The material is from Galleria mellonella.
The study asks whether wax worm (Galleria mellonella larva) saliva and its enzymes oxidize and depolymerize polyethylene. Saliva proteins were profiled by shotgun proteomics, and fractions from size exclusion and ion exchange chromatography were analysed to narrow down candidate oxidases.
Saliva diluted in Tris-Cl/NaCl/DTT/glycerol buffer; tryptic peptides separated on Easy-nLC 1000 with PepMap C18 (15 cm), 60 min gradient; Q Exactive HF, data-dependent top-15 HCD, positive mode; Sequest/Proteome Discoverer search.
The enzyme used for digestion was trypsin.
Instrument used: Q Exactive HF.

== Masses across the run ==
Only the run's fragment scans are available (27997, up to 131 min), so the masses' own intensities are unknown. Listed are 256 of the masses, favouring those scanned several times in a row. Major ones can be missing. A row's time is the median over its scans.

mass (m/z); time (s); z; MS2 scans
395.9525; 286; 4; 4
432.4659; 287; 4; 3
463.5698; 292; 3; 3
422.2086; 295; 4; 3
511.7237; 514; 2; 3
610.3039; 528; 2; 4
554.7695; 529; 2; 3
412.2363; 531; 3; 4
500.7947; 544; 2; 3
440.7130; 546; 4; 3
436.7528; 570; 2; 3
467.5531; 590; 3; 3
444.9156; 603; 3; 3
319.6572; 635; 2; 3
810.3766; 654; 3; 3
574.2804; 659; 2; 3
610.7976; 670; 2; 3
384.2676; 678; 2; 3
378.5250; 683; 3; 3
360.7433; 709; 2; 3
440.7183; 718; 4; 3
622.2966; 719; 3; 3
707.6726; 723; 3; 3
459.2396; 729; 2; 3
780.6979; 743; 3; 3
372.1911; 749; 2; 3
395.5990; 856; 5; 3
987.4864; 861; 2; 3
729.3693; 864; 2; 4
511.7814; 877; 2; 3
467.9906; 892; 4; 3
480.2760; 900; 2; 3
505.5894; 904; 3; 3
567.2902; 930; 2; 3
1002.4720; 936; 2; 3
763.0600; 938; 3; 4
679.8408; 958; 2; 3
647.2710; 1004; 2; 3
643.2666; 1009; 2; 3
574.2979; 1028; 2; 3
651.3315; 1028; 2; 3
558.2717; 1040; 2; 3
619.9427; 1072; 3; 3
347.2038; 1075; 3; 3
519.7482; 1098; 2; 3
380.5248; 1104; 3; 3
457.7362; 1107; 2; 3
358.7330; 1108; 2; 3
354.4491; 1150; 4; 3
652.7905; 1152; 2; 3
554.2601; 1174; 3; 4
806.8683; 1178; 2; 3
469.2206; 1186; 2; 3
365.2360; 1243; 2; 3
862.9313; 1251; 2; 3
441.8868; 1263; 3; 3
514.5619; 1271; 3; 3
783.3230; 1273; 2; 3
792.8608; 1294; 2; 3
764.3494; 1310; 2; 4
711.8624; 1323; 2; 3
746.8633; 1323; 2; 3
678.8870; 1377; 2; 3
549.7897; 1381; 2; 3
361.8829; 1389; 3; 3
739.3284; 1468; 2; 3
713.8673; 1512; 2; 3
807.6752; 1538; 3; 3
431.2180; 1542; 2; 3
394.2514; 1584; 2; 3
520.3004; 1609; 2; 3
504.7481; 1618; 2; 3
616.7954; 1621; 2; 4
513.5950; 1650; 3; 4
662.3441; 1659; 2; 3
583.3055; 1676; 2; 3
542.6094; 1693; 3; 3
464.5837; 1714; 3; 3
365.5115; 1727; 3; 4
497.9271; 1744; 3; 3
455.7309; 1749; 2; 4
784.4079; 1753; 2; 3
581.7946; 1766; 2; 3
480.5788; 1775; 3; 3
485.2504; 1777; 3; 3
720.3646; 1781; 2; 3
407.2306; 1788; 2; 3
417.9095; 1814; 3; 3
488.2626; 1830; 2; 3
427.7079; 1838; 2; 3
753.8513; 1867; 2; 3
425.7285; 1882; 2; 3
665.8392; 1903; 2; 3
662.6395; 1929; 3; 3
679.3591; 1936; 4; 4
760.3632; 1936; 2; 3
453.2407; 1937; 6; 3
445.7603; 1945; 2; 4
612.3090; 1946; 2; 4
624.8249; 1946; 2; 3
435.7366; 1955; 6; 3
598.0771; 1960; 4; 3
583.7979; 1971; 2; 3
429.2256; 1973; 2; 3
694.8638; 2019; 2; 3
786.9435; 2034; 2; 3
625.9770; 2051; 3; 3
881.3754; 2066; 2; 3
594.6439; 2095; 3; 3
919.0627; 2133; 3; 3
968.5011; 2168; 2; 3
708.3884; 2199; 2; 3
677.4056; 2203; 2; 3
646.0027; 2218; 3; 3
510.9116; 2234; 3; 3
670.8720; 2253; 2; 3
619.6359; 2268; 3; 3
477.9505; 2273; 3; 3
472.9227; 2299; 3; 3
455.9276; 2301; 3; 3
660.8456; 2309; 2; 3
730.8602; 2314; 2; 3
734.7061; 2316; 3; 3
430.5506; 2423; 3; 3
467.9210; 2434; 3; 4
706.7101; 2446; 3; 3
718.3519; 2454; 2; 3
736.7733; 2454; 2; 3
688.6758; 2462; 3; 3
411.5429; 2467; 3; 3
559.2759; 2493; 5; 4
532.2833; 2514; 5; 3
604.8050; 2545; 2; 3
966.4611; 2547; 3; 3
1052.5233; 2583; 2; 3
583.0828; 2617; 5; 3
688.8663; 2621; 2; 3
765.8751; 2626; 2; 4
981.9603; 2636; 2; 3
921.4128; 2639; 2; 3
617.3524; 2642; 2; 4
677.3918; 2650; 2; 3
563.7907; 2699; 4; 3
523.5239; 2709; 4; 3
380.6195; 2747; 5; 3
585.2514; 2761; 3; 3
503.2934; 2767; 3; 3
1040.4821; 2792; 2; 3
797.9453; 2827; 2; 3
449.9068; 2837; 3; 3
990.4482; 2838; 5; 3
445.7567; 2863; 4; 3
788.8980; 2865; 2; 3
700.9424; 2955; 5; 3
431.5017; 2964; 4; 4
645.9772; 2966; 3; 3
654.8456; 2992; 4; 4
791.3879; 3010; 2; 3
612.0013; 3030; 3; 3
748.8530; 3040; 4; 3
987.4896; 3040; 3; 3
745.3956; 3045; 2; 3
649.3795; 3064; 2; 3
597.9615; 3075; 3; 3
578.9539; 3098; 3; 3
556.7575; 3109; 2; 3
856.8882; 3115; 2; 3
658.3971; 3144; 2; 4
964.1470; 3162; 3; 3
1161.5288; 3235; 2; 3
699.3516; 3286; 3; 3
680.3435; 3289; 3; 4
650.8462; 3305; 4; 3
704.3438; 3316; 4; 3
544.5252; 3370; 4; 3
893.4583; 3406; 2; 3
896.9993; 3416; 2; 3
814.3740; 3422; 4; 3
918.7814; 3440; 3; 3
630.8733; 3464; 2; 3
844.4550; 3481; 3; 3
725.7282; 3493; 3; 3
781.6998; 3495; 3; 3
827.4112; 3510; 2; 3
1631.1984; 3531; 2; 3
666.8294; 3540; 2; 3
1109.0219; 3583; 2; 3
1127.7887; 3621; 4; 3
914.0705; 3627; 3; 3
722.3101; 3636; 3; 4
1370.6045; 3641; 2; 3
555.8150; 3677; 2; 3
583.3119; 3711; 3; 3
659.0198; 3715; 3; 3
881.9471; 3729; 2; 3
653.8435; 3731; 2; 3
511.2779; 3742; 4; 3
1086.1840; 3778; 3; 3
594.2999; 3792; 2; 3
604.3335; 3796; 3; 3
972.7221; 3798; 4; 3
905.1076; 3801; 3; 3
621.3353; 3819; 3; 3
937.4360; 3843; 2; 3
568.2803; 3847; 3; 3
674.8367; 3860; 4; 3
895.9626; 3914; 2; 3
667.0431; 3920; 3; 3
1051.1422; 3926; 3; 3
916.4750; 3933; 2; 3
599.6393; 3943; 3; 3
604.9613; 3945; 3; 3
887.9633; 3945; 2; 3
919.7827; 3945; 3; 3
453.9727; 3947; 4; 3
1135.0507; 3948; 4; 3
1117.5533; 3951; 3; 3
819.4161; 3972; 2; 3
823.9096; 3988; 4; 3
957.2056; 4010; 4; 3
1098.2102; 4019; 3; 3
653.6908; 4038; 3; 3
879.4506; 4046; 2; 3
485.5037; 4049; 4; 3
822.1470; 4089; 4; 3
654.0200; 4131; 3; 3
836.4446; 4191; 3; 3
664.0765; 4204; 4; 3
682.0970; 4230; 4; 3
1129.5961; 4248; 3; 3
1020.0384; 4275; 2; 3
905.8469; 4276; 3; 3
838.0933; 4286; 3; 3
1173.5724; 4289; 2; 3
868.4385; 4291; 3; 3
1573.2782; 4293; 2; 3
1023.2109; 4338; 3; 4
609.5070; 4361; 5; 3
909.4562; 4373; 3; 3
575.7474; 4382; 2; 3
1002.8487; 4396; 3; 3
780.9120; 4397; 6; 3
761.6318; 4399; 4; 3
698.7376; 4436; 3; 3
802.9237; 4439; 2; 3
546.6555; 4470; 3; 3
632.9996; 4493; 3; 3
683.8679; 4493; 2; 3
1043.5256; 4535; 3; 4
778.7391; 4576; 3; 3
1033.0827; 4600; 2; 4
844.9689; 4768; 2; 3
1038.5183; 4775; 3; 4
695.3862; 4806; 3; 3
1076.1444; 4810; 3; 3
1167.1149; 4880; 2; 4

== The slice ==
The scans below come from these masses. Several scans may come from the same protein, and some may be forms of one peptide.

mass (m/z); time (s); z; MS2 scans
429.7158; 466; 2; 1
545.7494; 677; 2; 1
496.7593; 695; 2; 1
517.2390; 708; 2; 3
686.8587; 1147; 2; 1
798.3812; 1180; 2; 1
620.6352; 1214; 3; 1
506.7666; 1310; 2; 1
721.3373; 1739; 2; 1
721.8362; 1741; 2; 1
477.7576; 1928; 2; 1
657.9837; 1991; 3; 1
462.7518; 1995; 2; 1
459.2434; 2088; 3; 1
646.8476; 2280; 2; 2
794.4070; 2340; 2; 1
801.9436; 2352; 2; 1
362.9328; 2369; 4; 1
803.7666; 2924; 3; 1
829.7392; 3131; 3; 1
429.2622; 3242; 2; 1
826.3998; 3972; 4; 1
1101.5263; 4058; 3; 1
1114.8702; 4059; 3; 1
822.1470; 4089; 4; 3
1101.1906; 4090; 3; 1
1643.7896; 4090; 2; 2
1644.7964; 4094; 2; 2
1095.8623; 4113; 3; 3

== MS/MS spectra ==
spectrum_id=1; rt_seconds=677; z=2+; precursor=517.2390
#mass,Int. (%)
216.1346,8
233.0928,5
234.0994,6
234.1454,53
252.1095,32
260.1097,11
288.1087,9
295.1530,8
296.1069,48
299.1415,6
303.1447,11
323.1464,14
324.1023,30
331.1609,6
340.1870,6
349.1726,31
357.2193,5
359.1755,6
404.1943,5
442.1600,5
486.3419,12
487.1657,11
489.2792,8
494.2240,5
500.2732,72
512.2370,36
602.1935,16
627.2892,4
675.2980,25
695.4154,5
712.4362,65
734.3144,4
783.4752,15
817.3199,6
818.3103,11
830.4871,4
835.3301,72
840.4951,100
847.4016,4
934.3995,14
Labelled peaks:
mz,ion
234.1454,y2
349.1726,y3
512.2370,y4
675.2980,y5
835.3301,y6
934.3995,y7
359.1755,b3
216.1346,y2-18
331.1609,y3-18
494.2240,y4-18
817.3199,y6-18
818.3103,y6-17
442.1600,internal-YYD
487.1657,internal-C[Carbamidomethyl]YY
602.1935,internal-C[Carbamidomethyl]YYD
Proposed sequence: VVC[Carbamidomethyl]YYDSK
Reliability: 99%
Protein: Chitinase-like protein EN03 isoform X1 (LOC113519442, A0A6J1X3D8)
Likely co-fragmented peptide: GHGAPELVVR, charge 2, m/z 517.79; its peaks: b3 252.1095, b4 323.1464, y4 486.3419, y6 712.4362, y7 783.4752, y8 840.4951

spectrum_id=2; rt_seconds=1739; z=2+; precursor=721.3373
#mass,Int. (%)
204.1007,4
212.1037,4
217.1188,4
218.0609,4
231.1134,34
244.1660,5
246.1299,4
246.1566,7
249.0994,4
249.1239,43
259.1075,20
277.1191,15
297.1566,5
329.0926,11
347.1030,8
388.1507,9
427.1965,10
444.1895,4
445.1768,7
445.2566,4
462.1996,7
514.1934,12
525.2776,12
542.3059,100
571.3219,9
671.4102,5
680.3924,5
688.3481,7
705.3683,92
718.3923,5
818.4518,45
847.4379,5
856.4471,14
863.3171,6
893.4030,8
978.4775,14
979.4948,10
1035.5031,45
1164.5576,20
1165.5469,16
Labelled peaks:
mz,ion
246.1566,y2
445.2566,y4
542.3059,y5
705.3683,y6
818.4518,y7
978.4775,y8
1035.5031,y9
1164.5576,y10
277.1191,b2
525.2776,y5-17
688.3481,y6-17
259.1075,b2-18
388.1507,b3-18
445.1768,b4-18
249.1239,a2
218.0609,internal-GC[Carbamidomethyl]
297.1566,internal-PAQ
329.0926,internal-EGC[Carbamidomethyl]-18
347.1030,internal-EGC[Carbamidomethyl]
Proposed sequence: EFEGC[Carbamidomethyl]IYPAQAR isolated at M+1
Reliability: 99%
Protein: Chitinase-like protein EN03 isoform X1 (LOC113519442, A0A6J1X3D8)

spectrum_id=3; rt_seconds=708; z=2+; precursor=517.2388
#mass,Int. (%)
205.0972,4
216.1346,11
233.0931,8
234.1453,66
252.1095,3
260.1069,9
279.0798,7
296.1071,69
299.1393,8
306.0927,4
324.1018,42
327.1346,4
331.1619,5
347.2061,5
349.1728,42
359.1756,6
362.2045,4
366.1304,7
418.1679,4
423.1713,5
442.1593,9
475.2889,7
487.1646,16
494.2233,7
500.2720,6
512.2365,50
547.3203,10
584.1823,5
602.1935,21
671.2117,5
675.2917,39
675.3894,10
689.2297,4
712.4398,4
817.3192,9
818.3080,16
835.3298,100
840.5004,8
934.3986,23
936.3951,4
The same precursor as scan 1. The peaks in common include that scan's b3, y2, y3, y4, y6 and y7.
Labelled peaks:
mz,ion
234.1453,y2
349.1728,y3
512.2365,y4
835.3298,y6
418.1679,y6^2
934.3986,y7
359.1756,b3
216.1346,y2-18
331.1619,y3-18
494.2233,y4-18
817.3192,y6-18
818.3080,y6-17
260.1069,internal-VC[Carbamidomethyl]
296.1071,internal-C[Carbamidomethyl]Y-28
299.1393,internal-YY-28
324.1018,internal-C[Carbamidomethyl]Y
327.1346,internal-YY
366.1304,internal-YDS
423.1713,internal-VC[Carbamidomethyl]Y
442.1593,internal-YYD
487.1646,internal-C[Carbamidomethyl]YY
602.1935,internal-C[Carbamidomethyl]YYD
Proposed sequence: VVC[Carbamidomethyl]YYDSK
Reliability: 99%
Protein: Chitinase-like protein EN03 isoform X1 (LOC113519442, A0A6J1X3D8)

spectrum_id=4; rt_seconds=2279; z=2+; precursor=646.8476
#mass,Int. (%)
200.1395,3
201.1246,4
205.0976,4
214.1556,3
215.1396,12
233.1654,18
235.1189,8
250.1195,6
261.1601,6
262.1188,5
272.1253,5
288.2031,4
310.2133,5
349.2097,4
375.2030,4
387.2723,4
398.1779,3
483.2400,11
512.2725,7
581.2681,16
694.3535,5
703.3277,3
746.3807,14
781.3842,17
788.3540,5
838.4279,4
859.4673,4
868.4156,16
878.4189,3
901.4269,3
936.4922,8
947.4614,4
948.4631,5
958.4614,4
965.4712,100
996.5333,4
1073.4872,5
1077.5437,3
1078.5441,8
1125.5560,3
Labelled peaks:
mz,ion
581.2681,y5
694.3535,y6
781.3842,y7
868.4156,y8
965.4712,y9
483.2400,y9^2
215.1396,b2
947.4614,y9-18
310.2133,b3-18
201.1246,internal-SL
272.1253,internal-PSS
948.4631,y9-18 isotope
Proposed sequence: LTIPSSLGYGER
Reliability: 99%
Protein: peptidylprolyl isomerase (LOC113518347, A0A6J1WT78)
Likely co-fragmented peptide: LFNLWHEHLPHYTTK, charge 3, m/z 646.00; its peaks: b2 261.1601, y3 349.2097, b3 375.2030, y4 512.2725, y6 746.3807, y7 859.4673, y8 996.5333

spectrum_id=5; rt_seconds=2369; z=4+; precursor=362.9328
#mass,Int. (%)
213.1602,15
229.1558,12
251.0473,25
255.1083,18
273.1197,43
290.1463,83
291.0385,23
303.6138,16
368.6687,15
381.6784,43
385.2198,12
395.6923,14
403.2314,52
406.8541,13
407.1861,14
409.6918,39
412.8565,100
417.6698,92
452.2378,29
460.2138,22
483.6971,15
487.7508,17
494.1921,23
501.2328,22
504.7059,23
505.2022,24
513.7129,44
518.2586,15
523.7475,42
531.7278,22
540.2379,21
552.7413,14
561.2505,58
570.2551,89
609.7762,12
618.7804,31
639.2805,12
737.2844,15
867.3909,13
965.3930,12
Labelled peaks:
mz,ion
290.1463,y2
403.2314,y3
518.2586,y4
513.7129,y8^2
570.2551,y9^2
618.7804,y10^2
213.1602,b2
273.1197,y2-17
385.2198,y3-18
501.2328,y4-17
504.7059,y8-18^2
505.2022,y8-17^2
561.2505,y9-18^2
609.7762,y10-18^2
Proposed sequence: LVPLNENLDIDR and a calcium ion in place of two protons (+37.947 Da), position not fixed by the fragments
Reliability: 90%
Protein: Chitinase-like protein EN03 isoform X1 (LOC113519442, A0A6J1X3D8)

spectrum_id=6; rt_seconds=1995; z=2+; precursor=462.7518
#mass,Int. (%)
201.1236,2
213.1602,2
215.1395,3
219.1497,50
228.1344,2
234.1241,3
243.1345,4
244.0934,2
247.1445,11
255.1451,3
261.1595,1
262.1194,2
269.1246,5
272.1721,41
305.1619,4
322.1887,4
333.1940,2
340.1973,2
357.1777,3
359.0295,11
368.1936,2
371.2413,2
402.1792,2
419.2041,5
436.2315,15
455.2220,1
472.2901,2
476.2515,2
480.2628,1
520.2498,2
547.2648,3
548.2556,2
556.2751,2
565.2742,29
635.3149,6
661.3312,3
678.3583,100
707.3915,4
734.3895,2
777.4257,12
Labelled peaks:
mz,ion
322.1887,y2
436.2315,y3
565.2742,y4
678.3583,y5
777.4257,y6
247.1445,b2
305.1619,y2-17
419.2041,y3-17
547.2648,y4-18
661.3312,y5-17
219.1497,a2
213.1602,internal-VI
215.1395,internal-IE-28
234.1241,internal-NF-28
243.1345,internal-IE
244.0934,internal-EN
262.1194,internal-NF
357.1777,internal-IEN
Proposed sequence: FVIENFR
Reliability: 99%
Protein: Uncharacterized protein LOC113522683 isoform X1 (LOC113522683, A0ABM3MQG5)

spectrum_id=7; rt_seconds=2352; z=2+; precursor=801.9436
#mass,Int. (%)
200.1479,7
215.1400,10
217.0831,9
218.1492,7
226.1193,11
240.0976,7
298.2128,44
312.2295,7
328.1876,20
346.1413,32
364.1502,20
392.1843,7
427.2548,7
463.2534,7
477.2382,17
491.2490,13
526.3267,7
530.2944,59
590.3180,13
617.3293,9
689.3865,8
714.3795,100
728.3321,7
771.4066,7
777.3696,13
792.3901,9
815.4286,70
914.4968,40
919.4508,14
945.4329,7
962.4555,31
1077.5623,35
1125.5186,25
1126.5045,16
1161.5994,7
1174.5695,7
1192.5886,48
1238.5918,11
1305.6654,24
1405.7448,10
Labelled peaks:
mz,ion
530.2944,y5
617.3293,y6
714.3795,y7
815.4286,y8
914.4968,y9
1077.5623,y10
1192.5886,y11
1305.6654,y12
298.2128,b3
526.3267,b5
689.3865,b6
1174.5695,y11-18
226.1193,internal-PQ
312.2295,internal-VVL
328.1876,internal-VLD
392.1843,internal-LDY
427.2548,internal-VVLD
491.2490,internal-VLDY
Proposed sequence: VVVLDYVTPSPQGTK
Reliability: 99%
Protein: Thioredoxin reductase 1, mitochondrial isoform X1 (LOC113515754, A0ABM3N608)

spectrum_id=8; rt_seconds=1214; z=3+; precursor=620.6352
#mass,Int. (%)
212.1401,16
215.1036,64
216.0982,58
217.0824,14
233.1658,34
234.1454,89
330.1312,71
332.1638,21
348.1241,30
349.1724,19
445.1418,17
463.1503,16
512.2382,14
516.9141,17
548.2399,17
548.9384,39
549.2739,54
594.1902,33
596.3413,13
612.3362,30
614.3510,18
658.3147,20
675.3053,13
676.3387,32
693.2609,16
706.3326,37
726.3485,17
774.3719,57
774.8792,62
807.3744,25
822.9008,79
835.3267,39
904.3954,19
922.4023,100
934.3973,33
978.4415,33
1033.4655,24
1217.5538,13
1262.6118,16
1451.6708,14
Relative to scan 1, the neutral mass is about 826.42 Da heavier. Recurring here: that scan's y2, y3, y4, y5, y6 and y7.
Labelled peaks:
mz,ion
234.1454,y2
349.1724,y3
512.2382,y4
675.3053,y5
835.3267,y6
934.3973,y7
1033.4655,y8
1262.6118,y10
774.3719,y13^2
822.9008,y14^2
548.9384,y14^3
216.0982,b2
612.3362,internal-PPSTTK
614.3510,internal-PSTTKV
549.2739,y14^3 isotope
774.8792,y13^2 isotope
Proposed sequence: TNPPSTTKVVC[Carbamidomethyl]YYDSK
Reliability: 99%
Protein: Chitinase-like protein EN03 isoform X1 (LOC113519442, A0A6J1X3D8)

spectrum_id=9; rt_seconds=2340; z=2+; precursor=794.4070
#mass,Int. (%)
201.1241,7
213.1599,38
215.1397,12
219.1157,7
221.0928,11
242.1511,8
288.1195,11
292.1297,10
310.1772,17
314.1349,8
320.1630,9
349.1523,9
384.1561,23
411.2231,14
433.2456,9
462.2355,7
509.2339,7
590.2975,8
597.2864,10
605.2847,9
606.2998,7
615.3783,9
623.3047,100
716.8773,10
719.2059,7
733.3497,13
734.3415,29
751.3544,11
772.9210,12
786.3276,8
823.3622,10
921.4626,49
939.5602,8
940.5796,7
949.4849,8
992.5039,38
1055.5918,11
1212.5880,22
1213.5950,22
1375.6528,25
Labelled peaks:
mz,ion
310.1772,y2
411.2231,y3
623.3047,y5
751.3544,y6
921.4626,y8
992.5039,y9
1212.5880,y11
1375.6528,y12
213.1599,b2
433.2456,b4
605.2847,y5-18
733.3497,y6-18
734.3415,y6-17
221.0928,internal-YG
242.1511,internal-IQ
292.1297,internal-GYA
314.1349,internal-PDT
320.1630,internal-VYG
349.1523,internal-GYAG
384.1561,internal-YGY
1213.5950,y11 isotope
Proposed sequence: LVYGYAGIQPDTYK
Reliability: 99%
Protein: Chitinase-like protein EN03 isoform X1 (LOC113519442, A0A6J1X3D8)

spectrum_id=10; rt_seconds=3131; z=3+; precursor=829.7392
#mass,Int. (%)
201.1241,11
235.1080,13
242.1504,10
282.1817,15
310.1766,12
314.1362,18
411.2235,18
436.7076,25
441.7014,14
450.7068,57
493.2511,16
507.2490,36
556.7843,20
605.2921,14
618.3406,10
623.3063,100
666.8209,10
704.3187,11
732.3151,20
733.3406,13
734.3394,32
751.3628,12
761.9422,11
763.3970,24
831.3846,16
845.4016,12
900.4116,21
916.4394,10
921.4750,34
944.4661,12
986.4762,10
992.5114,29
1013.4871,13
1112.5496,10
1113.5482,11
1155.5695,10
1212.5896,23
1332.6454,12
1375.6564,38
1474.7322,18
Relative to scan 9, the neutral mass is about 899.40 Da heavier. Recurring here: that scan's y2, y3, y5, y6, y8, y9, y11 and y12. Moved by the same mass: scan 9's b2 to 1112.5496 (b10 here), b4 to 1332.6454 (b12 here).
Labelled peaks:
mz,ion
310.1766,y2
411.2235,y3
623.3063,y5
751.3628,y6
921.4750,y8
992.5114,y9
1155.5695,y10
1212.5896,y11
1375.6564,y12
1474.7322,y13
986.4762,y17^2
282.1817,b3
900.4116,b8
450.7068,b8^2
1013.4871,b9
507.2490,b9^2
1112.5496,b10
556.7843,b10^2
1332.6454,b12
666.8209,b12^2
605.2921,y5-18
734.3394,y6-17
441.7014,b8-18^2
201.1241,internal-LS
235.1080,internal-SF
242.1504,internal-IQ
314.1362,internal-PDT
1113.5482,b10 isotope
Proposed sequence: PALSFC[Carbamidomethyl]SHLVYGYAGIQPDTYK
Reliability: 99%
Protein: Chitinase-like protein EN03 isoform X1 (LOC113519442, A0A6J1X3D8)

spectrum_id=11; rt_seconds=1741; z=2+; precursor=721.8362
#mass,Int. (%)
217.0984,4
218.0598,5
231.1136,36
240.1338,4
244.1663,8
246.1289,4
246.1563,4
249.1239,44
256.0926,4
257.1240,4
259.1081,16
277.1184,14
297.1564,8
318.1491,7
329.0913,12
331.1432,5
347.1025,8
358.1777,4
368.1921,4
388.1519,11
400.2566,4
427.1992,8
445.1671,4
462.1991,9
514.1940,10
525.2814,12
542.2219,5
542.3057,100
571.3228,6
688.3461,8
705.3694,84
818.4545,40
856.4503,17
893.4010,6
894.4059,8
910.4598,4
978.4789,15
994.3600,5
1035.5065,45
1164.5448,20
Labelled peaks:
mz,ion
246.1563,y2
542.3057,y5
705.3694,y6
818.4545,y7
978.4789,y8
1035.5065,y9
1164.5448,y10
277.1184,b2
525.2814,y5-17
688.3461,y6-17
259.1081,b2-18
388.1519,b3-18
249.1239,a2
218.0598,internal-GC[Carbamidomethyl]
297.1564,internal-PAQ
329.0913,internal-EGC[Carbamidomethyl]-18
331.1432,internal-GC[Carbamidomethyl]I
347.1025,internal-EGC[Carbamidomethyl]
368.1921,internal-PAQA
Proposed sequence: EFEGC[Carbamidomethyl]IYPAQAR isolated at M+2
Reliability: 99%
Protein: Chitinase-like protein EN03 isoform X1 (LOC113519442, A0A6J1X3D8)

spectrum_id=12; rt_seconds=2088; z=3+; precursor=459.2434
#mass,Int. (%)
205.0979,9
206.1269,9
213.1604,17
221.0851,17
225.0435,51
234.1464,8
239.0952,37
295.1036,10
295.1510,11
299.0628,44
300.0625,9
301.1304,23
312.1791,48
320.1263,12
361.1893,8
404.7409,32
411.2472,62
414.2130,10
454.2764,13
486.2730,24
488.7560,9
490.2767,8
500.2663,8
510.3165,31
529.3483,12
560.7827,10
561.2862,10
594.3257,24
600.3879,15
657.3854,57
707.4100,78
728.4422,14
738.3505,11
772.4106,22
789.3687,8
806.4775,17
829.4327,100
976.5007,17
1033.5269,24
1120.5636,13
Labelled peaks:
mz,ion
312.1791,y2
411.2472,y3
206.1269,y3^2
510.3165,y4
657.3854,y5
772.4106,y6
829.4327,y7
976.5007,y8
488.7560,y8^2
1033.5269,y9
1120.5636,y10
560.7827,y10^2
295.1510,y2-17
205.0979,internal-GF
320.1263,internal-FGD
561.2862,y10^2 isotope
Proposed sequence: IAASGFGDFVVHR
Reliability: 99%
Protein: Uncharacterized protein LOC113522683 isoform X1 (LOC113522683, A0ABM3MQG5)

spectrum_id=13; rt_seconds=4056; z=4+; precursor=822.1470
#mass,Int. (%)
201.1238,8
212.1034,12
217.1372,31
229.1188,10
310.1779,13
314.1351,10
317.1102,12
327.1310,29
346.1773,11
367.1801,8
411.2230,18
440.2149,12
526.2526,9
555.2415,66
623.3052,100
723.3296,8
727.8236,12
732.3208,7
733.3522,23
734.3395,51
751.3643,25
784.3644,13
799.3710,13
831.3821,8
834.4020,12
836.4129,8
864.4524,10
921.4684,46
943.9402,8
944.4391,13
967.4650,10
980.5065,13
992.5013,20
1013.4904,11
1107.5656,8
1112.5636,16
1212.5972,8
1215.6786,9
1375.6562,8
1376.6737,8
Against scan 10, this peptide measures about 798.36 Da heavier. Shared peaks include scan 10's y2, y3, y5, y6, y8, y9, y11 and y12.
Labelled peaks:
mz,ion
310.1779,y2
411.2230,y3
526.2526,y4
623.3052,y5
751.3643,y6
864.4524,y7
921.4684,y8
992.5013,y9
1212.5972,y11
1375.6562,y12
799.3710,b7
967.4650,b9
733.3522,y6-18
734.3395,y6-17
367.1801,y6-18^2
217.1372,a2
201.1238,internal-LS
212.1034,internal-PN
229.1188,internal-DL
314.1351,internal-PDT
327.1310,internal-PND
440.2149,internal-LPND
555.2415,internal-PNDLD
Proposed sequence: MLPNDLDPALSFC[Carbamidomethyl]SHLVYGYAGIQPDTYK
Reliability: 90%
Protein: Chitinase-like protein EN03 isoform X1 (LOC113519442, A0A6J1X3D8)

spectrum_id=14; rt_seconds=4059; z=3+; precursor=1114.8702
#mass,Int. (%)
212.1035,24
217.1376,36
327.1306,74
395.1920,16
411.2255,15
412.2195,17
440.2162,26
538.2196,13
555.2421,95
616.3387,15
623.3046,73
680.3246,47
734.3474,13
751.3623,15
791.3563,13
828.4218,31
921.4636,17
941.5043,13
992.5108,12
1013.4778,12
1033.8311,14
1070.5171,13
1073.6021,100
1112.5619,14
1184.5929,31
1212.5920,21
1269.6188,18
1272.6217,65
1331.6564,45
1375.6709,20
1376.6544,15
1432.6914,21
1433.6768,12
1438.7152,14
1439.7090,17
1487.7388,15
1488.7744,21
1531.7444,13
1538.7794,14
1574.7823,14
Labelled peaks: no ion series assigned
Proposed sequence: no peptide assigned

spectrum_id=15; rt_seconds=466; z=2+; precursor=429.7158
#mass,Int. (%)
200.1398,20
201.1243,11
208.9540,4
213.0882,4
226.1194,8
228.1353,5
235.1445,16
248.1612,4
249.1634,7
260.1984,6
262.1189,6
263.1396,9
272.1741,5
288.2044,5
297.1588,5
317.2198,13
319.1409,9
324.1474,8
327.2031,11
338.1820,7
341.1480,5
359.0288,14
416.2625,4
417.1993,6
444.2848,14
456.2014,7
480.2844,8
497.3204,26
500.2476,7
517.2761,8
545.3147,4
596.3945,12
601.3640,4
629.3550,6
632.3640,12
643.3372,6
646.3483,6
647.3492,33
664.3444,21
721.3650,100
Labelled peaks:
mz,ion
517.2761,y4
664.3444,y5
721.3650,y6
456.2014,b4
500.2476,y4-17
324.1474,b3-18
319.1409,internal-GFN
Proposed sequence: HGFNIDR
Reliability: 98%
Protein: Pancreatic triacylglycerol lipase-like (LOC113523029, A0A6J1X9B6)

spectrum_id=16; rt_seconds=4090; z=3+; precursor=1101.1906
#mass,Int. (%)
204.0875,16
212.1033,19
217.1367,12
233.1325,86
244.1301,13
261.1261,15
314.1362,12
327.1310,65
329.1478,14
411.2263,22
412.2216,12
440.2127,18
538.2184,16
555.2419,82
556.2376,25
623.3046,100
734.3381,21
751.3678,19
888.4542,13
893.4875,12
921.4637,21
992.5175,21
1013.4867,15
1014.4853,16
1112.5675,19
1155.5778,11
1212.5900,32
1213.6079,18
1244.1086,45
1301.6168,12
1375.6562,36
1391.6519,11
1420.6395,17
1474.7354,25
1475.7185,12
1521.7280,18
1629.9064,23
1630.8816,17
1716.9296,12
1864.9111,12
Compared with scan 13, the neutral mass is about 15.99 Da heavier. Recurring here: that scan's y3, y5, y6, y8, y9, y11 and y12.
Labelled peaks:
mz,ion
411.2263,y3
623.3046,y5
751.3678,y6
921.4637,y8
992.5175,y9
1155.5778,y10
1212.5900,y11
1375.6562,y12
1474.7354,y13
1244.1086,y22^2
1301.6168,y23^2
1014.4853,y27^3
261.1261,b2
734.3381,y6-17
233.1325,a2
212.1033,internal-PN
314.1362,internal-PDT
327.1310,internal-PND
440.2127,internal-LPND
555.2419,internal-PNDLD
Proposed sequence: M[Oxidation]LPNDLDPALSFC[Carbamidomethyl]SHLVYGYAGIQPDTYK
Reliability: 90%
Protein: Chitinase-like protein EN03 isoform X1 (LOC113519442, A0A6J1X3D8)

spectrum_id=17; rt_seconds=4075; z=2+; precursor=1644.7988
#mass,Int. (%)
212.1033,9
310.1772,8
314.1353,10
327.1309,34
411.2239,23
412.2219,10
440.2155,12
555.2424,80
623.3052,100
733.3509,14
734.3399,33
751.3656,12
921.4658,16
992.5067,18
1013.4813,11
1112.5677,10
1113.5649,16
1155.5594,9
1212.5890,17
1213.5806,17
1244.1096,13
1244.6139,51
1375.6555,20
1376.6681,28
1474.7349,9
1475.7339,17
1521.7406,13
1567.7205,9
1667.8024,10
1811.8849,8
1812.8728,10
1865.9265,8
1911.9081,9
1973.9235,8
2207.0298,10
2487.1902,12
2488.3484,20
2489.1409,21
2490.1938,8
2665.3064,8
Labelled peaks:
mz,ion
310.1772,y2
411.2239,y3
623.3052,y5
751.3656,y6
921.4658,y8
992.5067,y9
1155.5594,y10
1212.5890,y11
1375.6555,y12
1474.7349,y13
1811.8849,y16
2487.1902,y22
1244.1096,y22^2
1521.7406,y27^2
1911.9081,b17
733.3509,y6-18
734.3399,y6-17
314.1353,internal-PDT
1244.6139,y22^2 isotope
1376.6681,y12 isotope
1475.7339,y13 isotope
1812.8728,y16 isotope
Proposed sequence: MLPN[Deamidated]DLDPALSFC[Carbamidomethyl]SHLVYGYAGIQPDTYK isolated at M+2
Reliability: 55%
Competing matches: MLPNDLDPALSFC[Carbamidomethyl]SHLVYGYAGIQPDTYK isolated at M+3, 35%
The extra dalton could be deamidation or an isotope peak.
Protein: Chitinase-like protein EN03 isoform X1 (LOC113519442, A0A6J1X3D8)

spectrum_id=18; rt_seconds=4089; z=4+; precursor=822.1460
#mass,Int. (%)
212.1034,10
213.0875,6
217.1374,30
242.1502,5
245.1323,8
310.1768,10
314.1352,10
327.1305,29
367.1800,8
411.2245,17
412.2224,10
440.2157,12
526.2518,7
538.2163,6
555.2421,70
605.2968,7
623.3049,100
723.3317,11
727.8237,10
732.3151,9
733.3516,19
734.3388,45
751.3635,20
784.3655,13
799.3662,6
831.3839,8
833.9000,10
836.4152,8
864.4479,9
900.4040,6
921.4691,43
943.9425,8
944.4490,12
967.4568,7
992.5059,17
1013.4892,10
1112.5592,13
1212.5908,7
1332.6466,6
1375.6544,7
The same precursor as scan 13. Shared peaks include that scan's y4, y5, y6, y7, y8, y9, y11 and y12.
Labelled peaks:
mz,ion
310.1768,y2
411.2245,y3
526.2518,y4
623.3049,y5
751.3635,y6
864.4479,y7
921.4691,y8
992.5059,y9
1212.5908,y11
1375.6544,y12
245.1323,b2
799.3662,b7
967.4568,b9
605.2968,y5-18
733.3516,y6-18
734.3388,y6-17
367.1800,y6-18^2
217.1374,a2
212.1034,internal-PN
213.0875,internal-DP
242.1502,internal-IQ
314.1352,internal-PDT
327.1305,internal-PND
440.2157,internal-LPND
555.2421,internal-PNDLD
Proposed sequence: MLPNDLDPALSFC[Carbamidomethyl]SHLVYGYAGIQPDTYK
Reliability: 90%
Protein: Chitinase-like protein EN03 isoform X1 (LOC113519442, A0A6J1X3D8)

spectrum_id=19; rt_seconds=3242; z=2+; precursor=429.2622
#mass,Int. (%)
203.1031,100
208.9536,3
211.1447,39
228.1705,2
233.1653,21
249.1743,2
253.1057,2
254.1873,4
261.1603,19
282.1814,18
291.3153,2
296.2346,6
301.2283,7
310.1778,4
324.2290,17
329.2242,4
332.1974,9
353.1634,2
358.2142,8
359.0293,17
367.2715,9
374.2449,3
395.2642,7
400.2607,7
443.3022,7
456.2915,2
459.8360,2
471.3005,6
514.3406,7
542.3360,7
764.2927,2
Labelled peaks:
mz,ion
203.1031,y2
261.1603,b2
332.1974,b3
542.3360,b5
233.1653,a2
514.3406,a5
211.1447,internal-PL
282.1814,internal-IAP
324.2290,internal-PLI
395.2642,internal-IAPL
Proposed sequence: FIAPLIPS
Reliability: 95%
Protein: Uncharacterized protein LOC113522683 isoform X1 (LOC113522683, A0ABM3MQG5)

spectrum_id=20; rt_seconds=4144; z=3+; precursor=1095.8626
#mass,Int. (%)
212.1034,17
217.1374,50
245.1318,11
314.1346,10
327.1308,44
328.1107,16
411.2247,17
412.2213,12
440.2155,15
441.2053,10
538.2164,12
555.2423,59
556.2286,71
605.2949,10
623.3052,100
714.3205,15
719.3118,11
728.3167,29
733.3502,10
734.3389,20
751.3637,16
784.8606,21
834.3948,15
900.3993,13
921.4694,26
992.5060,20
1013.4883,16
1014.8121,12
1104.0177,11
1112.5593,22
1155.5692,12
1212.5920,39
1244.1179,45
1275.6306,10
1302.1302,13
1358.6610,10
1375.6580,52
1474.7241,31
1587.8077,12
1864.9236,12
The same neutral mass as scan 13, in a different charge state. Recurring here: scan 13's y3, y5, y6, y8, y9, y11 and y12.
Labelled peaks:
mz,ion
411.2247,y3
623.3052,y5
751.3637,y6
921.4694,y8
992.5060,y9
1155.5692,y10
1212.5920,y11
1375.6580,y12
1474.7241,y13
1587.8077,y14
1244.1179,y22^2
245.1318,b2
605.2949,y5-18
733.3502,y6-18
734.3389,y6-17
217.1374,a2
212.1034,internal-PN
314.1346,internal-PDT
327.1308,internal-PND
440.2155,internal-LPND
555.2423,internal-PNDLD
Proposed sequence: MLPNDLDPALSFC[Carbamidomethyl]SHLVYGYAGIQPDTYK
Reliability: 90%
Protein: Chitinase-like protein EN03 isoform X1 (LOC113519442, A0A6J1X3D8)

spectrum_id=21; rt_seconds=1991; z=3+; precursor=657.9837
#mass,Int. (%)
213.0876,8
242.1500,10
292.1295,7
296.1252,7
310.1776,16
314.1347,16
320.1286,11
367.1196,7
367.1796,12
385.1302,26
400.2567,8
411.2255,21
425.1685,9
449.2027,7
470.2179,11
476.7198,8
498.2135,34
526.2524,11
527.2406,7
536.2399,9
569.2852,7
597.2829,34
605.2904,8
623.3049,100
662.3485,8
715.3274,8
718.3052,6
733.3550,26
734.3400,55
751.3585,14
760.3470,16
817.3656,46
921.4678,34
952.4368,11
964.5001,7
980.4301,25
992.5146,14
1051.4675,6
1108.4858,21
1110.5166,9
Compared with scan 9, the neutral mass is about 384.13 Da heavier. Shared peaks include scan 9's y2, y3, y5, y6, y8 and y9. Shifted by that mass: scan 9's b2 to 597.2829 (b5 here), b4 to 817.3656 (b7 here).
Labelled peaks:
mz,ion
310.1776,y2
411.2255,y3
526.2524,y4
623.3049,y5
751.3585,y6
921.4678,y8
992.5146,y9
385.1302,b3
498.2135,b4
597.2829,b5
760.3470,b6
817.3656,b7
980.4301,b8
1051.4675,b9
1108.4858,b10
605.2904,y5-18
733.3550,y6-18
734.3400,y6-17
367.1796,y6-18^2
569.2852,y10-18^2
367.1196,b3-18
715.3274,b13-17^2
470.2179,a4
952.4368,a8
213.0876,internal-PD
242.1500,internal-IQ
292.1295,internal-GYA
296.1252,internal-PDT-18
314.1347,internal-PDT
Proposed sequence: C[Carbamidomethyl]SHLVYGYAGIQPDTYK
Reliability: 99%
Protein: Chitinase-like protein EN03 isoform X1 (LOC113519442, A0A6J1X3D8)

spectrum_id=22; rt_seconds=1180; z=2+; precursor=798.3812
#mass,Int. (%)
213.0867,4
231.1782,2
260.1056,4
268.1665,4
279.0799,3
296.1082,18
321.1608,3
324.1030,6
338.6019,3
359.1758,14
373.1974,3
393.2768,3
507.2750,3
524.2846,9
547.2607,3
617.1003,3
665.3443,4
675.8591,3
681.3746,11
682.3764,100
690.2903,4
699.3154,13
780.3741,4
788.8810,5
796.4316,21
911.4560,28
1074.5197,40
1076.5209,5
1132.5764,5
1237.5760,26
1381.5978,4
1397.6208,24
Compared with scan 1, the neutral mass is about 562.28 Da heavier. Recurring here: scan 1's b3. Shifted by that mass: that scan's y2 to 796.4316 (y6 here), y3 to 911.4560 (y7 here), y4 to 1074.5197 (y8 here), y5 to 1237.5760 (y9 here), y6 to 1397.6208 (y10 here).
Labelled peaks:
mz,ion
524.2846,y4
796.4316,y6
911.4560,y7
1074.5197,y8
1237.5760,y9
1397.6208,y10
699.3154,y10^2
359.1758,b3
260.1056,internal-VC[Carbamidomethyl]
296.1082,internal-C[Carbamidomethyl]Y-28
324.1030,internal-C[Carbamidomethyl]Y
Proposed sequence: VVC[Carbamidomethyl]YYDSK[Carbamidomethyl]SYVR
Reliability: 75%
Protein: Chitinase-like protein EN03 isoform X1 (LOC113519442, A0A6J1X3D8), if the peptide is right

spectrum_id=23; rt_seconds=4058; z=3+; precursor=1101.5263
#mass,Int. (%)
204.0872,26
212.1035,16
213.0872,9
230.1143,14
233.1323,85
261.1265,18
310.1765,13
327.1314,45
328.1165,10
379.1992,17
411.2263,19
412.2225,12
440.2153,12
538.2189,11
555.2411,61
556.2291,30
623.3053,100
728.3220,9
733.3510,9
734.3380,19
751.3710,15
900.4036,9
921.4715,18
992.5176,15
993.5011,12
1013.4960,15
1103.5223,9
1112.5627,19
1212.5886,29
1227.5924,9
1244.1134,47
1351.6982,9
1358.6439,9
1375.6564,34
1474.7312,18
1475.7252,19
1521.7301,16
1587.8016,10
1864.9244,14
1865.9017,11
Labelled peaks:
mz,ion
310.1765,y2
411.2263,y3
623.3053,y5
751.3710,y6
921.4715,y8
992.5176,y9
1212.5886,y11
1375.6564,y12
1474.7312,y13
1587.8016,y14
1103.5223,y19^2
1244.1134,y22^2
261.1265,b2
733.3510,y6-18
734.3380,y6-17
1358.6439,y12-17
233.1323,a2
212.1035,internal-PN
213.0872,internal-DP
327.1314,internal-PND
440.2153,internal-LPND
555.2411,internal-PNDLD
1475.7252,y13 isotope
Proposed sequence: M[Oxidation]LPNDLDPALSFC[Carbamidomethyl]SHLVYGYAGIQPDTYK isolated at M+1
Reliability: 70%
Competing matches: M[Oxidation]LPN[Deamidated]DLDPALSFC[Carbamidomethyl]SHLVYGYAGIQPDTYK, 20%
The extra dalton could be deamidation or an isotope peak.
Protein: Chitinase-like protein EN03 isoform X1 (LOC113519442, A0A6J1X3D8)

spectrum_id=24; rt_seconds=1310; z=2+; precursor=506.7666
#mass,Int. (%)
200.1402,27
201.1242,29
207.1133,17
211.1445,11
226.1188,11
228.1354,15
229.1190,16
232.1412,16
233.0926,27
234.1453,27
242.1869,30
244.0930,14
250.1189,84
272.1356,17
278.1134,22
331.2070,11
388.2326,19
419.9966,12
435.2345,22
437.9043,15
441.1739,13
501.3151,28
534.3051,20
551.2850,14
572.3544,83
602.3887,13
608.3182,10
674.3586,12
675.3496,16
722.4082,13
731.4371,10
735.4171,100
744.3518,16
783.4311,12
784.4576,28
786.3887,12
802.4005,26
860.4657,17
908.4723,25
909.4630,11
Labelled peaks:
mz,ion
388.2326,y3
501.3151,y4
572.3544,y5
735.4171,y6
278.1134,b2
441.1739,b3
272.1356,y2-17
250.1189,a2
Proposed sequence: NYYAIVNR
Reliability: 98%
Protein: Sphingomyelin phosphodiesterase isoform X1 (LOC113518539, A0ABM3N0U3)

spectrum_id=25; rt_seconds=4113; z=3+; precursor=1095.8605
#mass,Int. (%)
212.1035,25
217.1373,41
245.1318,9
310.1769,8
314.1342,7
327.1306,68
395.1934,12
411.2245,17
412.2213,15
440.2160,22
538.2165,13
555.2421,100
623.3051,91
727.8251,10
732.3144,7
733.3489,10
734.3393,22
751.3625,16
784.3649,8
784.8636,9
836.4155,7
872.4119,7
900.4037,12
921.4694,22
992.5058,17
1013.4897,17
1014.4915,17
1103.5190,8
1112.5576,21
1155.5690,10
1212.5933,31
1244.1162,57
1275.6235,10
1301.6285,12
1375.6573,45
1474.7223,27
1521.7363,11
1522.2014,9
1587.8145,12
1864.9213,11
The same neutral mass as scan 13, in a different charge state. The peaks in common include scan 13's y2, y3, y5, y6, y8, y9, y11 and y12.
Labelled peaks:
mz,ion
310.1769,y2
411.2245,y3
623.3051,y5
751.3625,y6
921.4694,y8
992.5058,y9
1155.5690,y10
1212.5933,y11
1375.6573,y12
1474.7223,y13
1587.8145,y14
1103.5190,y19^2
1244.1162,y22^2
1301.6285,y23^2
1014.4915,y27^3
245.1318,b2
733.3489,y6-18
734.3393,y6-17
217.1373,a2
212.1035,internal-PN
314.1342,internal-PDT
327.1306,internal-PND
440.2160,internal-LPND
555.2421,internal-PNDLD
Proposed sequence: MLPNDLDPALSFC[Carbamidomethyl]SHLVYGYAGIQPDTYK
Reliability: 99%
Protein: Chitinase-like protein EN03 isoform X1 (LOC113519442, A0A6J1X3D8)

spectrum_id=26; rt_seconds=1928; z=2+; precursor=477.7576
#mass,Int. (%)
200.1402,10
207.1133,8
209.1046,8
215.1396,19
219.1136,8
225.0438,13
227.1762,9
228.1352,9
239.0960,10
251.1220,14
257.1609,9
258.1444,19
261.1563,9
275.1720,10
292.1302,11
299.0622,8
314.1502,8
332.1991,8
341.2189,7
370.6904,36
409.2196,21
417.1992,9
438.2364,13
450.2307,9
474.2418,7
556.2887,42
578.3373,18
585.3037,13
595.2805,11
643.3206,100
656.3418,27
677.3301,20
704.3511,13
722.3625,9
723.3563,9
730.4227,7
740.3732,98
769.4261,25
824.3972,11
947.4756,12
Labelled peaks:
mz,ion
409.2196,y3
556.2887,y4
643.3206,y5
740.3732,y6
370.6904,y6^2
215.1396,b2
722.3625,y6-18
824.3972,y7-17
Proposed sequence: LTPSFFSR
Reliability: 99%
Protein: Pancreatic triacylglycerol lipase-like (LOC113523029, A0A6J1X9B6)

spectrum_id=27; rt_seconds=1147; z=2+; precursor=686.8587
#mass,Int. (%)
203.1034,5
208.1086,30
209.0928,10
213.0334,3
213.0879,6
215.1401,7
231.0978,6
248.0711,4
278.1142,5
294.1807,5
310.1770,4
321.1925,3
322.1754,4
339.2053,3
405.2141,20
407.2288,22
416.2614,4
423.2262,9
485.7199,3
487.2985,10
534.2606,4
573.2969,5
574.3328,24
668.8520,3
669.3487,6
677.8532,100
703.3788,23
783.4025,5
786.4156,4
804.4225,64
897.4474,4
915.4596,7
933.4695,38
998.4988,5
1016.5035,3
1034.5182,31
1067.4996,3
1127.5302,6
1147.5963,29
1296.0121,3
Labelled peaks:
mz,ion
416.2614,y3
487.2985,y4
574.3328,y5
703.3788,y6
804.4225,y7
933.4695,y8
1034.5182,y9
1147.5963,y10
339.2053,b3
786.4156,y7-18
915.4596,y8-18
1016.5035,y9-18
208.1086,b2-18
209.0928,b2-17
321.1925,b3-18
322.1754,b3-17
423.2262,b4-17
1067.4996,b10-18
677.8532,parent-18^2
203.1034,internal-TE-28
213.0879,internal-TE-18
215.1401,internal-LT
231.0978,internal-TE
Proposed sequence: QPLTETESAQLR
Reliability: 99%
Protein: L-lactate dehydrogenase (LOC113519315, A0A6J1WVI1)
Likely co-fragmented peptide: SC[Carbamidomethyl]ETNYNVPYK, charge 2, m/z 687.80; its peaks: b2 248.0711, y2 310.1770, y3 407.2288, y6 783.4025, y7 897.4474, y8 998.4988

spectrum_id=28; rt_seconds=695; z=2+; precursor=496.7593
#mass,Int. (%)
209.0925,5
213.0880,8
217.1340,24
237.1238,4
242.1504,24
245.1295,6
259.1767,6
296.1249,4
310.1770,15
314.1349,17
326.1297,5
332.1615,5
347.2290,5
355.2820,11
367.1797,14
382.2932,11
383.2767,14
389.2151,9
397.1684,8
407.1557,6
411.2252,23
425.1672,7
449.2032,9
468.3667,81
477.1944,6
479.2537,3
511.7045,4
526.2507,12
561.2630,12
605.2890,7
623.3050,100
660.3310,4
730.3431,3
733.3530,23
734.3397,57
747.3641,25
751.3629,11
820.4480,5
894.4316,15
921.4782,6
Against scan 9, the neutral mass is about 595.30 Da lighter. The peaks in common include that scan's y2, y3, y5, y6 and y8.
Labelled peaks:
mz,ion
310.1770,y2
411.2252,y3
526.2507,y4
623.3050,y5
751.3629,y6
921.4782,y8
242.1504,b3
605.2890,y5-18
733.3530,y6-18
734.3397,y6-17
367.1797,y6-18^2
213.0880,internal-PD
296.1249,internal-PDT-18
314.1349,internal-PDT
Proposed sequence: AGIQPDTYK
Reliability: 99%
Protein: Chitinase-like protein EN03 isoform X1 (LOC113519442, A0A6J1X3D8)

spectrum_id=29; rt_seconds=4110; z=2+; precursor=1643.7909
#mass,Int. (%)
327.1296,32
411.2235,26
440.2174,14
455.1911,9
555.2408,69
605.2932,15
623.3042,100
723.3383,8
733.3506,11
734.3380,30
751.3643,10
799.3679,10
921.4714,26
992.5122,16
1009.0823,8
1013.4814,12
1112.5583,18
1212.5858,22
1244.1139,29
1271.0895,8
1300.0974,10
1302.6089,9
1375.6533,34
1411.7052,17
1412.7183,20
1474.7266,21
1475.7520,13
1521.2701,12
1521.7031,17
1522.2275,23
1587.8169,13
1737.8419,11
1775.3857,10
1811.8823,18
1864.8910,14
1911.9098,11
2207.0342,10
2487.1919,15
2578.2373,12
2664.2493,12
Labelled peaks:
mz,ion
411.2235,y3
623.3042,y5
751.3643,y6
921.4714,y8
992.5122,y9
1212.5858,y11
1375.6533,y12
1474.7266,y13
1587.8169,y14
1811.8823,y16
2487.1919,y22
1244.1139,y22^2
799.3679,b7
605.2932,y5-18
733.3506,y6-18
734.3380,y6-17
327.1296,internal-PND
440.2174,internal-LPND
455.1911,internal-YGYA
555.2408,internal-PNDLD
Proposed sequence: MLPNDLDPALSFC[Carbamidomethyl]SHLVYGYAGIQPDTYK isolated at M+1
Reliability: 75%
Competing matches: MLPN[Deamidated]DLDPALSFC[Carbamidomethyl]SHLVYGYAGIQPDTYK, 15%
The extra dalton could be deamidation or an isotope peak.
Protein: Chitinase-like protein EN03 isoform X1 (LOC113519442, A0A6J1X3D8)

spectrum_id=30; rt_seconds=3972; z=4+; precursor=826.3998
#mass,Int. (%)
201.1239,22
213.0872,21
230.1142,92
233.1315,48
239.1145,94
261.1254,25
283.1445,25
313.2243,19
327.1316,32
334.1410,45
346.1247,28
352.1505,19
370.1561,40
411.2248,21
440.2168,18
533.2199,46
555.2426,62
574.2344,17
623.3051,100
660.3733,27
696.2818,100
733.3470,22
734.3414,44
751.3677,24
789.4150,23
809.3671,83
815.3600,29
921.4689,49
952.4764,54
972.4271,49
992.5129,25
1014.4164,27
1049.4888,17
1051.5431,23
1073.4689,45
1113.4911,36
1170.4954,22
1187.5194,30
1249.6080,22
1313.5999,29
Labelled peaks:
mz,ion
411.2248,y3
623.3051,y5
751.3677,y6
921.4689,y8
992.5129,y9
261.1254,b2
815.3600,b7
733.3470,y6-18
734.3414,y6-17
1313.5999,b12-17
233.1315,a2
327.1316,internal-PND
440.2168,internal-LPND
555.2426,internal-PNDLD
Proposed sequence: M[Oxidation]LPNDLDPALSFC[Carbamidomethyl]SHLVYGYAGIQPDTYK isolated at M+1
Reliability: 90%
Protein: Chitinase-like protein EN03 isoform X1 (LOC113519442, A0A6J1X3D8)

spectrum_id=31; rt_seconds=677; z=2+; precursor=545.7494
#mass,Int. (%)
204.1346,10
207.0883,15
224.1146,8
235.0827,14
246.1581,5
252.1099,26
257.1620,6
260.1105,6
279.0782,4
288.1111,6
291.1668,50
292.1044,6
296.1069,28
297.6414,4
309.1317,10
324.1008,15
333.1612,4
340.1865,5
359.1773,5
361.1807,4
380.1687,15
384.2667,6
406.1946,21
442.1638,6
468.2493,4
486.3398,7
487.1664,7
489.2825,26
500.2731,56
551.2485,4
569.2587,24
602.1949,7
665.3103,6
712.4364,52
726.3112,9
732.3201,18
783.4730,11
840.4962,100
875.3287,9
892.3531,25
Labelled peaks: no ion series assigned
Proposed sequence: not identified

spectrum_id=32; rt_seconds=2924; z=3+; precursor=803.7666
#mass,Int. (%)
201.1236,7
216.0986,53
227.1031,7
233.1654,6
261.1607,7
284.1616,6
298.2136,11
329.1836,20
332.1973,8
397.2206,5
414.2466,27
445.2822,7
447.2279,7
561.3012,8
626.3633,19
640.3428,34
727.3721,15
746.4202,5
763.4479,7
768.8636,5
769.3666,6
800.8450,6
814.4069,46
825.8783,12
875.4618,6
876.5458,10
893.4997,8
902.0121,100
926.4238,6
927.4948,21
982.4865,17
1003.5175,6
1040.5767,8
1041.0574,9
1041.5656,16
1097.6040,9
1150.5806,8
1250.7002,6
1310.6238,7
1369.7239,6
Labelled peaks:
mz,ion
414.2466,y4
640.3428,y6
727.3721,y7
814.4069,y8
927.4948,y9
1040.5767,y10
902.0121,y17^2
1041.0574,y19^2
1097.6040,y20^2
216.0986,b2
329.1836,b3
1369.7239,b12
397.2206,y4-17
893.4997,y17-17^2
201.1236,internal-IS
227.1031,internal-EP
1041.5656,y19^2 isotope
Proposed sequence: TNLYDPGLREPLLISSPEPAAR
Reliability: 90%
Protein: N-sulphoglucosamine sulphohydrolase (LOC113513863, A0ABM3N6N6)

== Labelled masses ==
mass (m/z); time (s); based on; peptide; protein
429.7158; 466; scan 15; HGFNIDR; Pancreatic triacylglycerol lipase-like (A0A6J1X9B6)
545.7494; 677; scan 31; unknown; -
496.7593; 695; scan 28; AGIQPDTYK; Chitinase-like protein EN03 isoform X1 (A0A6J1X3D8)
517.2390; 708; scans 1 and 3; VVC[Carbamidomethyl]YYDSK; Chitinase-like protein EN03 isoform X1 (A0A6J1X3D8)
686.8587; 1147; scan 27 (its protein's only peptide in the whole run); QPLTETESAQLR; L-lactate dehydrogenase (A0A6J1WVI1) (rests on one peptide)
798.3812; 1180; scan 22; VVC[Carbamidomethyl]YYDSK[Carbamidomethyl]SYVR (uncertain); Chitinase-like protein EN03 isoform X1 (A0A6J1X3D8), if the peptide is right
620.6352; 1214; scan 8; TNPPSTTKVVC[Carbamidomethyl]YYDSK; Chitinase-like protein EN03 isoform X1 (A0A6J1X3D8)
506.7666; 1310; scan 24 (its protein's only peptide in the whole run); NYYAIVNR; Sphingomyelin phosphodiesterase isoform X1 (A0ABM3N0U3) (rests on one peptide)
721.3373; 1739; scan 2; EFEGC[Carbamidomethyl]IYPAQAR isolated at M+1; Chitinase-like protein EN03 isoform X1 (A0A6J1X3D8)
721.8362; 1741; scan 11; EFEGC[Carbamidomethyl]IYPAQAR isolated at M+2; Chitinase-like protein EN03 isoform X1 (A0A6J1X3D8)
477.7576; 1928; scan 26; LTPSFFSR; Pancreatic triacylglycerol lipase-like (A0A6J1X9B6)
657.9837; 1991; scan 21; C[Carbamidomethyl]SHLVYGYAGIQPDTYK; Chitinase-like protein EN03 isoform X1 (A0A6J1X3D8)
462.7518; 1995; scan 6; FVIENFR; Uncharacterized protein LOC113522683 isoform X1 (A0ABM3MQG5)
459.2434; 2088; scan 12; IAASGFGDFVVHR; Uncharacterized protein LOC113522683 isoform X1 (A0ABM3MQG5)
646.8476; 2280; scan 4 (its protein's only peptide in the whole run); LTIPSSLGYGER; peptidylprolyl isomerase (A0A6J1WT78) (rests on one peptide)
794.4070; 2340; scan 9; LVYGYAGIQPDTYK; Chitinase-like protein EN03 isoform X1 (A0A6J1X3D8)
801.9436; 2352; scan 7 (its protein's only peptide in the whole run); VVVLDYVTPSPQGTK; Thioredoxin reductase 1, mitochondrial isoform X1 (A0ABM3N608) (rests on one peptide)
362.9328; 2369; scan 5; LVPLNENLDIDR and a calcium ion in place of two protons (+37.947 Da), position not fixed by the fragments; Chitinase-like protein EN03 isoform X1 (A0A6J1X3D8)
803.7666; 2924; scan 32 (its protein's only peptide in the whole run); TNLYDPGLREPLLISSPEPAAR; N-sulphoglucosamine sulphohydrolase (A0ABM3N6N6) (rests on one peptide)
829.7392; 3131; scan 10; PALSFC[Carbamidomethyl]SHLVYGYAGIQPDTYK; Chitinase-like protein EN03 isoform X1 (A0A6J1X3D8)
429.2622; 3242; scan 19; FIAPLIPS; Uncharacterized protein LOC113522683 isoform X1 (A0ABM3MQG5)
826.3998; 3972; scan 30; M[Oxidation]LPNDLDPALSFC[Carbamidomethyl]SHLVYGYAGIQPDTYK isolated at M+1; Chitinase-like protein EN03 isoform X1 (A0A6J1X3D8)
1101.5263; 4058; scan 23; M[Oxidation]LPNDLDPALSFC[Carbamidomethyl]SHLVYGYAGIQPDTYK isolated at M+1 (uncertain); Chitinase-like protein EN03 isoform X1 (A0A6J1X3D8)
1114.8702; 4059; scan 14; unknown; -
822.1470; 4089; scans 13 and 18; MLPNDLDPALSFC[Carbamidomethyl]SHLVYGYAGIQPDTYK; Chitinase-like protein EN03 isoform X1 (A0A6J1X3D8)
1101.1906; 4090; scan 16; M[Oxidation]LPNDLDPALSFC[Carbamidomethyl]SHLVYGYAGIQPDTYK; Chitinase-like protein EN03 isoform X1 (A0A6J1X3D8)
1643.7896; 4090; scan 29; MLPNDLDPALSFC[Carbamidomethyl]SHLVYGYAGIQPDTYK isolated at M+1 (uncertain); Chitinase-like protein EN03 isoform X1 (A0A6J1X3D8)
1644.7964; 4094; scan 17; MLPN[Deamidated]DLDPALSFC[Carbamidomethyl]SHLVYGYAGIQPDTYK isolated at M+2 (uncertain); Chitinase-like protein EN03 isoform X1 (A0A6J1X3D8)
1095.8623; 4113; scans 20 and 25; MLPNDLDPALSFC[Carbamidomethyl]SHLVYGYAGIQPDTYK; Chitinase-like protein EN03 isoform X1 (A0A6J1X3D8)

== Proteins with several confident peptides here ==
- Scans 1, 2, 3, 5, 8, 9, 10, 11, 13, 16, 17, 18, 20, 21, 23, 25, 28, 29 and 30: 9 peptides of Chitinase-like protein EN03 isoform X1 (LOC113519442, A0A6J1X3D8). These scans cover residues 17-32 and 37-89 of its 443 residues. Scan 22 may belong here too.
- Scans 6, 12 and 19: 3 peptides of Uncharacterized protein LOC113522683 isoform X1 (LOC113522683, A0ABM3MQG5). These scans cover residues 103-115, 161-167 and 259-266 of its 266 residues.
- Scans 15 and 26: 2 peptides of Pancreatic triacylglycerol lipase-like (LOC113523029, A0A6J1X9B6). These scans cover residues 316-323 and 425-431 of its 469 residues.